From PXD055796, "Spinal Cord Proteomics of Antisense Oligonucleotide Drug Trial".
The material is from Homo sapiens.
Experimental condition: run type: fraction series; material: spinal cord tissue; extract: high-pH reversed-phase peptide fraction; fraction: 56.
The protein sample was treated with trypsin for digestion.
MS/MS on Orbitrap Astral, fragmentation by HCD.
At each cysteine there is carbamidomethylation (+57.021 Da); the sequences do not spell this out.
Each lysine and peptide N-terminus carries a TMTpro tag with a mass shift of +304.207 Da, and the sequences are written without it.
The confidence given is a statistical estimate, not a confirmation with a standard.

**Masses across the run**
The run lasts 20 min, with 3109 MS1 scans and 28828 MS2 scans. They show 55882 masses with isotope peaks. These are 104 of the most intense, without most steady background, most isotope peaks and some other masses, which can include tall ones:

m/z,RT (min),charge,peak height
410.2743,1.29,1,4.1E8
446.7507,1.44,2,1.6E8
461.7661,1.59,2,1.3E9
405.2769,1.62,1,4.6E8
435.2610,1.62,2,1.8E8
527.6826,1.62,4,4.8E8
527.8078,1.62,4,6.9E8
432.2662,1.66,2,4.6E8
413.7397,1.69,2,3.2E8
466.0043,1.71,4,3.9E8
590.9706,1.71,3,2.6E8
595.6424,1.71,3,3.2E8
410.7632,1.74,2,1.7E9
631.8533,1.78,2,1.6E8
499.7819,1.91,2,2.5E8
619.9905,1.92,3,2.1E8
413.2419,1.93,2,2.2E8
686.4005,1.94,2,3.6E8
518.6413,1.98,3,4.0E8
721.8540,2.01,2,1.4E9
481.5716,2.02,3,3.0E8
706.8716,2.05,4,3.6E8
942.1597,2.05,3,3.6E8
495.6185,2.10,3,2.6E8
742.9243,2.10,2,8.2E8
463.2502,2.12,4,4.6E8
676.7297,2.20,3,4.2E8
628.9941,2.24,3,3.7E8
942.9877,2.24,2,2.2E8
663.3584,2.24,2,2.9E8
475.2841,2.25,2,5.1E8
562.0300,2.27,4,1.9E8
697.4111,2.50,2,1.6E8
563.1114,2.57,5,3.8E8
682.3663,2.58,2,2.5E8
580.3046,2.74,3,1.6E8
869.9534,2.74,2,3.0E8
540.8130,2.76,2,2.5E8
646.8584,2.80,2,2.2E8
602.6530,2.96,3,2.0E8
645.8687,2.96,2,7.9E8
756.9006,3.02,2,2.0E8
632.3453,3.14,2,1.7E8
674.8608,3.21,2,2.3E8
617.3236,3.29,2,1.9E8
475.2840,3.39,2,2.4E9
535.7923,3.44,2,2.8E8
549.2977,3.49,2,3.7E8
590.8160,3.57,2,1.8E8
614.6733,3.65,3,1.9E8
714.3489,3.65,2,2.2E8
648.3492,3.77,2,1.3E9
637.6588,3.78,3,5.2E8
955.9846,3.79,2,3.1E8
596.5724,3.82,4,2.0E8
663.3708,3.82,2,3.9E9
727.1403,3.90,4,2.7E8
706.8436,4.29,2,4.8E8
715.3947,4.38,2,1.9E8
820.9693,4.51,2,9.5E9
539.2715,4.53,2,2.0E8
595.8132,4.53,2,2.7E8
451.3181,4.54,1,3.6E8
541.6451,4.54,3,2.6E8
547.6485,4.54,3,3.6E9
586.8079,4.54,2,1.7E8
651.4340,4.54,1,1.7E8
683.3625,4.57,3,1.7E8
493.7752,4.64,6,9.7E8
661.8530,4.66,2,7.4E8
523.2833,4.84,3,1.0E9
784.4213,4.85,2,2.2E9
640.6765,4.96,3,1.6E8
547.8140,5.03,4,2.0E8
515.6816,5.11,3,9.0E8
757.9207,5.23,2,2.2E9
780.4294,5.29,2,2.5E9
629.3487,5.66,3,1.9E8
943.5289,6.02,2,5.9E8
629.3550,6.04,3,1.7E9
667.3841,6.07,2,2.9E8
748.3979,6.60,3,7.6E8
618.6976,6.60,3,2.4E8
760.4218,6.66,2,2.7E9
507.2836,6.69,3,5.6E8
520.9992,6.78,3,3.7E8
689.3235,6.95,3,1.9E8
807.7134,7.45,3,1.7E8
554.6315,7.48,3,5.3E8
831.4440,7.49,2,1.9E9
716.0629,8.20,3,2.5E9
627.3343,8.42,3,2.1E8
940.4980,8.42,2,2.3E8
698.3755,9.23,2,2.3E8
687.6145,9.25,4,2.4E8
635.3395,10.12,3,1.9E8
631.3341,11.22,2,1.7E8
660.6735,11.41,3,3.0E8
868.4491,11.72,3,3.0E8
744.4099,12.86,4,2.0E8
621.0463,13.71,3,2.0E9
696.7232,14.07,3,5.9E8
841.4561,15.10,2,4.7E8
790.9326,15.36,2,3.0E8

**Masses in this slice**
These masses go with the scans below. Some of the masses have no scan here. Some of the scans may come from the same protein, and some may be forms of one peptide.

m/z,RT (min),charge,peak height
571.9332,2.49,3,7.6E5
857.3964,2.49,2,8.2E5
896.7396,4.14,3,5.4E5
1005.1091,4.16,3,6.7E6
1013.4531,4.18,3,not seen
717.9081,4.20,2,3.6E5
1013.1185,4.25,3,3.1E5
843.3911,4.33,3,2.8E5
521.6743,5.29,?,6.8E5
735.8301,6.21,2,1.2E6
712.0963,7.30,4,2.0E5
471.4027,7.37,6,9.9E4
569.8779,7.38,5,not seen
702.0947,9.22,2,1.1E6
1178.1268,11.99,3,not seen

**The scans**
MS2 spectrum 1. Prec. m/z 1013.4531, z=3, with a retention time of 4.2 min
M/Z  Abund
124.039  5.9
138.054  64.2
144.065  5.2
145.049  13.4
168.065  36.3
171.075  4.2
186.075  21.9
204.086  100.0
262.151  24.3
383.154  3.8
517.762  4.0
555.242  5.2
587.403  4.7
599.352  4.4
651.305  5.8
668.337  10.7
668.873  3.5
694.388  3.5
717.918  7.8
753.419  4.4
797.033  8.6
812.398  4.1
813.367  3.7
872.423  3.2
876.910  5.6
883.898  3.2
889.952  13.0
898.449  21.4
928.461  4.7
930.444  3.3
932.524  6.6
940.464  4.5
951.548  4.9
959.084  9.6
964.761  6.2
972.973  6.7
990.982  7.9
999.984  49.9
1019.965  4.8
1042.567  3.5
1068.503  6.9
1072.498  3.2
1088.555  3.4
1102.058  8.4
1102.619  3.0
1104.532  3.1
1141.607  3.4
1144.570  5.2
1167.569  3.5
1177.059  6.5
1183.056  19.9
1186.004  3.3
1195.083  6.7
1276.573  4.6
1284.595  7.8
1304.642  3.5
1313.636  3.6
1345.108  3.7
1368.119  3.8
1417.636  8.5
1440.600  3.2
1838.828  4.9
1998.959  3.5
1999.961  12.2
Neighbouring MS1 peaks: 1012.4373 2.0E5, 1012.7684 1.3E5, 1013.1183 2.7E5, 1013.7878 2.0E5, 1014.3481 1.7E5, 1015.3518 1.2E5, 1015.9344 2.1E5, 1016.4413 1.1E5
Ranking:
1) FEN[Glycan:HexNAc3Hex3Fuc1]QTGFPPPDSR as its M+1 isotope, high, 90%
Protein: Versican core protein (VCAN, P13611)
Ion assignments:
y(2): 262.151
y(6): 668.337
y(8): 872.423
y(6)-NH3: 651.305
b(9)-H2O: 1304.642
oxonium HexNAc fragment: 138.054
oxonium HexNAc fragment: 144.065
oxonium HexNAc-2H2O: 168.065
oxonium HexNAc-H2O: 186.075
oxonium HexNAc: 204.086
Y0++: 898.449
Y1++: 999.984
Y1: 1998.959
Y1 M+1: 1999.961

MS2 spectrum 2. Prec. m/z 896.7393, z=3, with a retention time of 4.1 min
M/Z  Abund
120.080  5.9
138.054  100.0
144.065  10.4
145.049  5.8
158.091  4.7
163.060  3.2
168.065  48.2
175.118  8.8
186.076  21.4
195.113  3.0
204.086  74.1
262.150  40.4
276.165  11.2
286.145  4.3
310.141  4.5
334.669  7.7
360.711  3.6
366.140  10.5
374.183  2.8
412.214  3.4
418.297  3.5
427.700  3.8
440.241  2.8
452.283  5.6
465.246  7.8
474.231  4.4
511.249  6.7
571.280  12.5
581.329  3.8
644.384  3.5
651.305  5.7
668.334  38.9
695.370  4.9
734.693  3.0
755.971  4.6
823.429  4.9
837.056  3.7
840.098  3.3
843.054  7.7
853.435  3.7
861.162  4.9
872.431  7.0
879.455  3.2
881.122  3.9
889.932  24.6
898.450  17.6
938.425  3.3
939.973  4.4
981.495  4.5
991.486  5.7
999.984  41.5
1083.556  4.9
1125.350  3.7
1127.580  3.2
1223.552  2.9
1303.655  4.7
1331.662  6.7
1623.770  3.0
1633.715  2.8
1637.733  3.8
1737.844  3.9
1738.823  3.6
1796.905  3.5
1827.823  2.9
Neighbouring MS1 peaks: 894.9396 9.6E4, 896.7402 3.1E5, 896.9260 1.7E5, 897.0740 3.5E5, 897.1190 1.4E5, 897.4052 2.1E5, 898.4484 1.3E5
Ranking:
1) FEN[Glycan:HexNAc2Hex3]QTGFPPPDSR, high, 90%
Protein: Versican core protein (VCAN, P13611)
Ion assignments:
y(1): 175.118
y(2): 262.150
y(4): 474.231
y(5): 571.280
y(5)++: 286.145
y(6): 668.334
y(6)++: 334.669
y(8): 872.431
b(1): 452.283
b(2): 581.329
b(3): 695.370
b(4): 823.429
b(6): 981.495
y(1)-NH3: 158.091
y(6)-NH3: 651.305
oxonium HexNAc fragment: 138.054
oxonium HexNAc fragment: 144.065
oxonium HexNAc-2H2O: 168.065
oxonium HexNAc-H2O: 186.076
oxonium HexNAc: 204.086
oxonium HexHexNAc: 366.140
Y2+++: 734.693
Y0++: 898.450
Y1++: 999.984
internal-PP: 195.113
internal-PPD: 310.141
immonium F: 120.080

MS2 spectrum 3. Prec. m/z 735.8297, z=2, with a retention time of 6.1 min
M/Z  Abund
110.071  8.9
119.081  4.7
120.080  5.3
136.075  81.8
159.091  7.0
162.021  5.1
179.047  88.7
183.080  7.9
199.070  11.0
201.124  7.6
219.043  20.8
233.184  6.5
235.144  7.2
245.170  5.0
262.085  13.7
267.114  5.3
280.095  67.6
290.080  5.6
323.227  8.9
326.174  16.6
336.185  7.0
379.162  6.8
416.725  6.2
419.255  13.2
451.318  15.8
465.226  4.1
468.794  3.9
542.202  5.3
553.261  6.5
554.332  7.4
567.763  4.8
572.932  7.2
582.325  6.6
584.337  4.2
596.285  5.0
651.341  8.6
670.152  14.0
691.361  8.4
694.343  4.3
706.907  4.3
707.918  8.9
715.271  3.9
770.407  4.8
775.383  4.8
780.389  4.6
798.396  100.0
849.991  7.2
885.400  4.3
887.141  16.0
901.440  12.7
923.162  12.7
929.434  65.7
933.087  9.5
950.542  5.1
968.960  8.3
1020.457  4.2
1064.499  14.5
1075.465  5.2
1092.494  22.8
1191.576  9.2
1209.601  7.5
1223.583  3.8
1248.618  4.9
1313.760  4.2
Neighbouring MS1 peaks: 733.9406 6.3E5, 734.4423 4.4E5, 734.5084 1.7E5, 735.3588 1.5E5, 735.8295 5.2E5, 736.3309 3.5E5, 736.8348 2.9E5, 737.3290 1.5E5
Ranking:
1) NYSEMYVTC, very high, 99%
Protein: Regucalcin (RGN, Q15493)
Ion assignments:
y(1): 179.047
y(2): 280.095
y(3): 379.162
b(1): 419.255
b(2): 582.325
b(4): 798.396
b(5): 929.434
b(6): 1092.494
b(7): 1191.576
y(2)-H2O: 262.085
b(3)-H2O: 651.341
b(4)-H2O: 780.389
b(6)-NH3: 1075.465
a(2): 554.332
a(5): 901.440
a(6): 1064.499
internal-VT: 201.124
immonium Y: 136.075

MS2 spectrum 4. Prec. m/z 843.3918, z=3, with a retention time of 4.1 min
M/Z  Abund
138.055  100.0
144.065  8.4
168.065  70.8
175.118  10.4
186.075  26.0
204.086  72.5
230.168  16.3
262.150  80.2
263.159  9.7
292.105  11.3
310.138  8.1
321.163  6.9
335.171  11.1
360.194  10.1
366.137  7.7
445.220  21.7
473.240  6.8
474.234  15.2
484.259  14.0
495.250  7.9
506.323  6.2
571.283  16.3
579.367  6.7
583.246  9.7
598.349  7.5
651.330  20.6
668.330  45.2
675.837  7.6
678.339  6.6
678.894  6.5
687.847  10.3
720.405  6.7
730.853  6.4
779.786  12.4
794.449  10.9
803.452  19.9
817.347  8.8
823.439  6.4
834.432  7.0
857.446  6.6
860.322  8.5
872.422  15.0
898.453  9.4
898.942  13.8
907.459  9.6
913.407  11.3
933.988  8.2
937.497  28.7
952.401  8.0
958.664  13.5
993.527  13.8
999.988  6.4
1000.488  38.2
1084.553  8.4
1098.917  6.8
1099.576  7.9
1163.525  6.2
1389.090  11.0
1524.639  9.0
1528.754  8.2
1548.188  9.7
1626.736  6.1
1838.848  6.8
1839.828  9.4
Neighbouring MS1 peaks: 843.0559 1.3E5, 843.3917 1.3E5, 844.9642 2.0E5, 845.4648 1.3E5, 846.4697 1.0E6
Ranking:
1) FEN[Glycan:HexNAc2Hex2]QTGFPPPDSR as its M+2 isotope, high, 90%
Protein: Versican core protein (VCAN, P13611)
Ion assignments:
y(1): 175.118
y(2): 262.150
y(4): 474.234
y(5): 571.283
y(6): 668.330
y(8): 872.422
b(4): 823.439
b(3)-NH3: 678.339
b(5)-NH3: 907.459
oxonium HexNAc fragment: 138.055
oxonium HexNAc fragment: 144.065
oxonium HexNAc-2H2O: 168.065
oxonium HexNAc-H2O: 186.075
oxonium HexNAc: 204.086
oxonium HexHexNAc: 366.137
Y0++: 898.453
Y1++: 999.988
internal-PPD: 310.138
Y1++ M+1: 1000.488

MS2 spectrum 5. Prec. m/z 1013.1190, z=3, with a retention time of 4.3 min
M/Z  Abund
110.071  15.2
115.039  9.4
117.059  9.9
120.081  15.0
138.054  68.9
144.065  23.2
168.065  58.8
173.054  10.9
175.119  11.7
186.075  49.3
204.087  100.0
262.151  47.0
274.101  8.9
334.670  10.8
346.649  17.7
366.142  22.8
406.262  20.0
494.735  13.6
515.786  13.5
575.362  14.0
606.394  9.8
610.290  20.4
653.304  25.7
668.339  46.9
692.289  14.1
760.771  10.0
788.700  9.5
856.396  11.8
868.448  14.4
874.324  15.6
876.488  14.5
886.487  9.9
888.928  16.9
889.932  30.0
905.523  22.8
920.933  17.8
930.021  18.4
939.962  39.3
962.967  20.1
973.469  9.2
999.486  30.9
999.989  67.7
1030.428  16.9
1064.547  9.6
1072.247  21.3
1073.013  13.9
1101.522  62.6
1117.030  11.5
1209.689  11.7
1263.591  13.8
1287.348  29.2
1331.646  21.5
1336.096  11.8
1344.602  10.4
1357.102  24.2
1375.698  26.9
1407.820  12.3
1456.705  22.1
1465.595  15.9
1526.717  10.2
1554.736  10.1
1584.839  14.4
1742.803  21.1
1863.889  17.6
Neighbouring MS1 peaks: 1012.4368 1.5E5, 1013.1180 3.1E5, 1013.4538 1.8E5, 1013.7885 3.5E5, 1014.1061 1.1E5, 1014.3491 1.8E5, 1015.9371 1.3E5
Ranking:
1) FEN[Glycan:HexNAc3Hex3Fuc1]QTGFPPPDSR, high, 90%
Protein: Versican core protein (VCAN, P13611)
Ion assignments:
y(1): 175.119
y(2): 262.151
y(6): 668.339
y(6)++: 334.670
y(9): 973.469
y(10): 1101.522
y(12): 1344.602
oxonium HexNAc fragment: 138.054
oxonium HexNAc fragment: 144.065
oxonium HexNAc-2H2O: 168.065
oxonium HexNAc-H2O: 186.075
oxonium HexNAc: 204.087
oxonium HexHexNAc: 366.142
Y3+++: 788.700
Y1++: 999.989
Y1+Fuc++: 1073.013
Y4++: 1263.591
immonium F: 120.081

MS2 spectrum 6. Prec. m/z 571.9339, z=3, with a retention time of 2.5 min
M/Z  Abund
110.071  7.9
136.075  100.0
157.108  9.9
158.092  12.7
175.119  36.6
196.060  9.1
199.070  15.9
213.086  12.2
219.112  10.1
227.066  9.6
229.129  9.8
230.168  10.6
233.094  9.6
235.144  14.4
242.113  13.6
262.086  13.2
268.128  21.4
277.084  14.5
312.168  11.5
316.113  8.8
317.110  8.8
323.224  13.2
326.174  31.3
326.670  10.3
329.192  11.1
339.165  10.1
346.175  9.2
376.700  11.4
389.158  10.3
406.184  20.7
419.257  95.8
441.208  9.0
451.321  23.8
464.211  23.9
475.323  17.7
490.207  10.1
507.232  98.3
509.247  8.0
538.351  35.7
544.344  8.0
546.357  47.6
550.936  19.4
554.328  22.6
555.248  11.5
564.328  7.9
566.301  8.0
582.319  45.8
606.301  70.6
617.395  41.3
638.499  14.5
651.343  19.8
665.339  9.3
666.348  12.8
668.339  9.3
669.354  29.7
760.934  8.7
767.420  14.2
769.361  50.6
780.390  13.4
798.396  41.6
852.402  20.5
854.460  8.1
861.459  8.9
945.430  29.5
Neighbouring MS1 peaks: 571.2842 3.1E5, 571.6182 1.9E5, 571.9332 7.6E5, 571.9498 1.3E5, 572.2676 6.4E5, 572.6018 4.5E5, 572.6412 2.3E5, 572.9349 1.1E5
Compared with scan 3, the neutral mass is about 243.14 Da heavier. The peaks in common include scan 3's b(1), b(2) and b(4).
Ranking:
1) NYSEM[Oxidation]YVTCAR, very high, 99%
Protein: Regucalcin (RGN, Q15493)
Ion assignments:
y(1): 175.119
y(3): 406.184
y(4): 507.232
y(5): 606.301
y(6): 769.361
b(1): 419.257
b(2): 582.319
b(3): 669.354
b(4): 798.396
b(5): 945.430
y(1)-H2O: 157.108
y(1)-NH3: 158.092
y(2)-NH3: 229.129
y(3)-NH3: 389.158
y(4)-NH3: 490.207
y(7)-CH4SO: 852.402
b(3)-H2O: 651.343
b(4)-H2O: 780.390
a(2): 554.328
internal-TC: 262.086
internal-EM[Oxidation]: 277.084
immonium Y: 136.075

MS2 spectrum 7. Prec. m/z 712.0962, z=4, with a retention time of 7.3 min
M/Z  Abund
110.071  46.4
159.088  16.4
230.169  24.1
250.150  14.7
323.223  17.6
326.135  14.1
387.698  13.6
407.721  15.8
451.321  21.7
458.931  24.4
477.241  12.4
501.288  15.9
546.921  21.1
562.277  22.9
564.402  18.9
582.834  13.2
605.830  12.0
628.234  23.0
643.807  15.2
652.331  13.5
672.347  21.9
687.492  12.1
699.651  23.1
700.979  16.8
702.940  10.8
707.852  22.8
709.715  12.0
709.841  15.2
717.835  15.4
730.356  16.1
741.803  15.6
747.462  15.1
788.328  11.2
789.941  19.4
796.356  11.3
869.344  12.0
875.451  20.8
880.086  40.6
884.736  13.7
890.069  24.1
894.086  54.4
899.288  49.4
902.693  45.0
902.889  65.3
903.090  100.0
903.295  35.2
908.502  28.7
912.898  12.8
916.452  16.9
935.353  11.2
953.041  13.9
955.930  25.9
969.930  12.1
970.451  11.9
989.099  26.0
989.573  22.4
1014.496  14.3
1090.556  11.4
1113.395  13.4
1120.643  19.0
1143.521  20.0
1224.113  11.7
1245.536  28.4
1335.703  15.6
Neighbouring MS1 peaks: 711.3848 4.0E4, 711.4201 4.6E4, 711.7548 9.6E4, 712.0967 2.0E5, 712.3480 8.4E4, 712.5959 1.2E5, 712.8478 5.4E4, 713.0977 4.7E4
Ranking: not identified

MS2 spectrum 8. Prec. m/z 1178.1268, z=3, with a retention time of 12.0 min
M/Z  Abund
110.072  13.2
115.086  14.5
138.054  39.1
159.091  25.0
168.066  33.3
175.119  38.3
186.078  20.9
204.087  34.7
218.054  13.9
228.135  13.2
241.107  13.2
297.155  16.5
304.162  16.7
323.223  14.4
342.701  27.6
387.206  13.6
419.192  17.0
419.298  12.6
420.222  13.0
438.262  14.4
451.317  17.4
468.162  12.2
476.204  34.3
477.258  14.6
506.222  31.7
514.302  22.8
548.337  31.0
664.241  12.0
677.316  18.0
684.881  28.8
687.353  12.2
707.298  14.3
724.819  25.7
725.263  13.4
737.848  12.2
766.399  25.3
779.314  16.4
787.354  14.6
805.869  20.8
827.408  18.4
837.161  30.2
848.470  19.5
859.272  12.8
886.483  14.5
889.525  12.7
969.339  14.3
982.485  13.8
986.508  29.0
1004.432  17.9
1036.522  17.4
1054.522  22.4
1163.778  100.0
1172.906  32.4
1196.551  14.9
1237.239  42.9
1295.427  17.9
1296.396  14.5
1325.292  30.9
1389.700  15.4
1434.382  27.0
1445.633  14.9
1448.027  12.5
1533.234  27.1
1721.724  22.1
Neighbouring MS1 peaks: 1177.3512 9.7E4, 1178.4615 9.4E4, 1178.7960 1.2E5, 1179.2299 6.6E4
Ranking:
1) CSNGNCINSIWWCDFDNDCGDMSDER as its M+1 isotope, low, 60%
Protein: Sortilin-related receptor (SORL1, Q92673), if the peptide is right
Ion assignments:
y(1): 175.119
y(2): 304.162
y(3): 419.192
y(4): 506.222
y(8): 969.339
y(11)-H2O: 1295.427
y(11)-NH3: 1296.396
y(14)-H2O++: 859.272
immonium W: 159.091

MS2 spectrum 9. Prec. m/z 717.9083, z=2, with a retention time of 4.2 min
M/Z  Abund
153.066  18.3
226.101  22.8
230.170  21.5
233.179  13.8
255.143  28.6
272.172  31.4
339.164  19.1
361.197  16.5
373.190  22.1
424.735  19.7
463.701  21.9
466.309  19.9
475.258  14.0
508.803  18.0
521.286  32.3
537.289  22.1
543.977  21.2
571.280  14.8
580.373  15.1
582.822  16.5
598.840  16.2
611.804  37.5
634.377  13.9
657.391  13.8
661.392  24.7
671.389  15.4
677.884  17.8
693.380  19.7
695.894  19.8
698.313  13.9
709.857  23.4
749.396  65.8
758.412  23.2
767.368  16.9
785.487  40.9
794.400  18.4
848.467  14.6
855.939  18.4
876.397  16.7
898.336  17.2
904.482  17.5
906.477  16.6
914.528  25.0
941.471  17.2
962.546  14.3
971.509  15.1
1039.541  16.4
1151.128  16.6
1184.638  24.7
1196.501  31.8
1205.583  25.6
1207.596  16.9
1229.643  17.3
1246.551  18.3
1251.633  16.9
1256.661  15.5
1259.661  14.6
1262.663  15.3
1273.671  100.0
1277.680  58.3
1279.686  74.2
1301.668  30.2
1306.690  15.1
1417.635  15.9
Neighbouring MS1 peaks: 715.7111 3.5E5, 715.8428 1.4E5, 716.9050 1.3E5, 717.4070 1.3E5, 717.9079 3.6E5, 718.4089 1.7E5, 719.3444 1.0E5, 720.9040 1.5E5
Ranking:
1) TDEVVTLTPR, very high, 99%
Protein: Versican core protein (VCAN, P13611)
Ion assignments:
y(2): 272.172
y(7): 785.487
y(8): 914.528
b(2): 521.286
b(4): 749.396
b(5): 848.467
y(2)-NH3: 255.143

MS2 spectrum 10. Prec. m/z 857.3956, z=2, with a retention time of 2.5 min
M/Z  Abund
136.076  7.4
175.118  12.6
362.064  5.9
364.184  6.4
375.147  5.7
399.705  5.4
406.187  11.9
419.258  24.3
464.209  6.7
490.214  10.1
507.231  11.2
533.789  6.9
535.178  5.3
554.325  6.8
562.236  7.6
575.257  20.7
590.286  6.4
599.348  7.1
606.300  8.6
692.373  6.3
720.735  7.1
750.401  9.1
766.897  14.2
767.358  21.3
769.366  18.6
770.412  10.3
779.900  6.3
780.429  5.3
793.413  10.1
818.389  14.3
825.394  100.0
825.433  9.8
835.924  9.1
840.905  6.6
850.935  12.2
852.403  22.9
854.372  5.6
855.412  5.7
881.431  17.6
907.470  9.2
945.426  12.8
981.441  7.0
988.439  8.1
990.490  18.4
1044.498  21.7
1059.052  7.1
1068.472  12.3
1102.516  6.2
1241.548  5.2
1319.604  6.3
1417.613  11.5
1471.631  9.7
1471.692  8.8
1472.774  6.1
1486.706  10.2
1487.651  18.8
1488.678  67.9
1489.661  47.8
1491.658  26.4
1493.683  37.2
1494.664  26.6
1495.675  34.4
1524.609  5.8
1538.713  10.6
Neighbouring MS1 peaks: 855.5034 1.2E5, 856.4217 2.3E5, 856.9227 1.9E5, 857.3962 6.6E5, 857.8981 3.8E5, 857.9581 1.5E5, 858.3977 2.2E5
Same neutral mass as scan 6, in a different charge state and at about the same time. The peaks in common include that scan's b(1), b(5), y(1), y(3), y(4), y(5) and y(6).
Ranking:
1) NYSEM[Oxidation]YVTCAR, high, 90%
Protein: Regucalcin (RGN, Q15493)
Ion assignments:
y(1): 175.118
y(3): 406.187
y(4): 507.231
y(5): 606.300
y(6): 769.366
b(1): 419.258
b(5): 945.426
y(4)-NH3: 490.214
y(7)-CH4SO: 852.403
y(8)-CH4SO: 981.441
y(9)-CH4SO: 1068.472
b(5)-CH4SO: 881.431
b(6)-CH4SO: 1044.498
a(2): 554.325
p-CH4SO++: 825.394
immonium Y: 136.076

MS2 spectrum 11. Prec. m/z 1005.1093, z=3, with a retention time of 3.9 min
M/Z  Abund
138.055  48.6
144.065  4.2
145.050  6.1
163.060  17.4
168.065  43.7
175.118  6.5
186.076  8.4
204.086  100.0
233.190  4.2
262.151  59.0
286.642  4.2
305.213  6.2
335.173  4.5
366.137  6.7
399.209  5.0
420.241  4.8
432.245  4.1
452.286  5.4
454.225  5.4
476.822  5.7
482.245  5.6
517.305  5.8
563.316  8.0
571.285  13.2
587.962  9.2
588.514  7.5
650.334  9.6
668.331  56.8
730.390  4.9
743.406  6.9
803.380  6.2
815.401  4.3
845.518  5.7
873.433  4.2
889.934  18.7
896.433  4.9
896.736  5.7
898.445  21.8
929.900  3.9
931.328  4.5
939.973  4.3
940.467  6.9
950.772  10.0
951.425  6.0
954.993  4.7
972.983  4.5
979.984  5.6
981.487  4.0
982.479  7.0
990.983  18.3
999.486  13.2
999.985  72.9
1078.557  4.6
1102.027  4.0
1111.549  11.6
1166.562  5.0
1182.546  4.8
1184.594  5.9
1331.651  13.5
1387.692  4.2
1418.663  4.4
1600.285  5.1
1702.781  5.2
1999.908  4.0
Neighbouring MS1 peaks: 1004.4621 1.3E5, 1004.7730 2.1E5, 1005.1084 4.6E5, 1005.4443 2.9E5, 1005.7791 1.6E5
Ranking:
1) FEN[Glycan:HexNAc2Hex5]QTGFPPPDSR as its M+1 isotope, high, 90%
Protein: Versican core protein (VCAN, P13611)
Ion assignments:
y(1): 175.118
y(2): 262.151
y(5): 571.285
y(6): 668.331
y(7): 815.401
b(1): 452.286
b(6): 981.487
y(6)-H2O: 650.334
b(2)-H2O: 563.316
b(7)-NH3: 1111.549
oxonium HexNAc fragment: 138.055
oxonium HexNAc fragment: 144.065
oxonium HexNAc-2H2O: 168.065
oxonium HexNAc-H2O: 186.076
oxonium HexNAc: 204.086
oxonium HexHexNAc: 366.137
Y5+++: 896.736
Y0++: 898.445
Y1++: 999.985
Y3++: 1182.546
whole tag: 305.213

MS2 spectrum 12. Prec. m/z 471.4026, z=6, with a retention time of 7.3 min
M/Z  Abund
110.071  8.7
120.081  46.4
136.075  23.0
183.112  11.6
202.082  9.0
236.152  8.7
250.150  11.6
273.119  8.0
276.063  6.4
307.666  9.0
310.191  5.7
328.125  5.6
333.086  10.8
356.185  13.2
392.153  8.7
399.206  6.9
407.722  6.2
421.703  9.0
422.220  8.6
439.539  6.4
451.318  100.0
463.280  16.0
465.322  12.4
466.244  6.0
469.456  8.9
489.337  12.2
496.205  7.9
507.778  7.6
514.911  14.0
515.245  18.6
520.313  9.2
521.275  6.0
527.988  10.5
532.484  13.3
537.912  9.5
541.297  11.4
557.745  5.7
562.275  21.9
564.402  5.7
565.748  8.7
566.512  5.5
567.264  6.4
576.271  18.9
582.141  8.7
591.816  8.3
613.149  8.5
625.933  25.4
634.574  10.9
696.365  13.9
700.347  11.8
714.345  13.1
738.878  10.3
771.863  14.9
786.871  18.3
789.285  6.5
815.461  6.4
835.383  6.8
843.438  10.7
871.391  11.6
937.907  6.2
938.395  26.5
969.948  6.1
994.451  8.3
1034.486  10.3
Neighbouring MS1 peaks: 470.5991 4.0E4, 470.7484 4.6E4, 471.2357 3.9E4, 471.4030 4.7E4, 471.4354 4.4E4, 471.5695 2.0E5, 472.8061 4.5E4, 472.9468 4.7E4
Ranking:
1) GHDDLGDHYLDCGDLSNALK, high, 90%
Protein: COP9 signalosome complex subunit 1 (GPS1, Q13098)
Ion assignments:
y(1): 451.318
y(2): 564.402
b(2)++: 250.150
b(3)++: 307.666
b(8)++: 576.271
b(10)++: 714.345
b(11)++: 771.863
b(11)+++: 514.911
b(14)++: 937.907
b(15)++: 994.451
b(8)-H2O++: 567.264
b(13)-H2O++: 871.391
internal-SNA: 273.119
internal-DCG: 333.086
immonium H: 110.071
immonium Y: 136.075
b(11)+++ M+1: 515.245

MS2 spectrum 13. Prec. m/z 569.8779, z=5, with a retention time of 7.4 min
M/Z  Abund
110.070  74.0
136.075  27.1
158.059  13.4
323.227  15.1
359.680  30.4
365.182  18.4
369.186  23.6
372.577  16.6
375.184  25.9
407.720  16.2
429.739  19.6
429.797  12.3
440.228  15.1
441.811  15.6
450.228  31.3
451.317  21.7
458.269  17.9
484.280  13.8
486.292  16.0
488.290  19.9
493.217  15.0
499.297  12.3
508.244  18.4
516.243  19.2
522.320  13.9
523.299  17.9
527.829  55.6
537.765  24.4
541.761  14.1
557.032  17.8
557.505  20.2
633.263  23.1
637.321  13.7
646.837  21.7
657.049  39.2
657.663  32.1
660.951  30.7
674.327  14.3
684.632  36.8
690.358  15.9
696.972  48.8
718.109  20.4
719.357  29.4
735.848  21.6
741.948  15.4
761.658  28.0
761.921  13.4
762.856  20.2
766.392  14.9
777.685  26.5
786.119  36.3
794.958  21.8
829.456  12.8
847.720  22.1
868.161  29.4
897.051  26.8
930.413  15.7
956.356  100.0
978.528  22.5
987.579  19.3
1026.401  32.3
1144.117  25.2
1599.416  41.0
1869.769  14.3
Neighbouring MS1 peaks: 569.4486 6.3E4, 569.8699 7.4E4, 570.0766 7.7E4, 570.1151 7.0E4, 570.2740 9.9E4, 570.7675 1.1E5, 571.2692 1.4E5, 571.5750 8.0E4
Ranking: unidentified

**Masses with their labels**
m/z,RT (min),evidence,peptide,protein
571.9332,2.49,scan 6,NYSEM[Oxidation]YVTCAR,RGN
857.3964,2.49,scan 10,NYSEM[Oxidation]YVTCAR,RGN
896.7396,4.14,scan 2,FEN[Glycan:HexNAc2Hex3]QTGFPPPDSR,VCAN
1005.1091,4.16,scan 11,FEN[Glycan:HexNAc2Hex5]QTGFPPPDSR as its M+1 isotope,VCAN
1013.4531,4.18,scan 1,FEN[Glycan:HexNAc3Hex3Fuc1]QTGFPPPDSR as its M+1 isotope,VCAN
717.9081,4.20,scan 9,TDEVVTLTPR,VCAN
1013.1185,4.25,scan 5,FEN[Glycan:HexNAc3Hex3Fuc1]QTGFPPPDSR,VCAN
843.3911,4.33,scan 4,FEN[Glycan:HexNAc2Hex2]QTGFPPPDSR as its M+2 isotope,VCAN
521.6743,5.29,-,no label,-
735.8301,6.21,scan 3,NYSEMYVTC,RGN
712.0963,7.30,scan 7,no label,-
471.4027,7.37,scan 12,GHDDLGDHYLDCGDLSNALK,GPS1
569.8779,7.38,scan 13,no label,-
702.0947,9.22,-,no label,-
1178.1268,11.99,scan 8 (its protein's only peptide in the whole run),CSNGNCINSIWWCDFDNDCGDMSDER as its M+1 isotope (uncertain),"SORL1, if the peptide is right (rests on one peptide)"

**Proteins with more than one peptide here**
- Scans 1, 2, 4, 5, 9 and 11: 2 peptides of Versican core protein (VCAN, P13611). These scans cover residues 328-340 and 1116-1125 of its 3396 residues.
- Scans 3, 6 and 10: 2 peptides of Regucalcin (RGN, Q15493). These scans cover residues 254-264 of its 299 residues.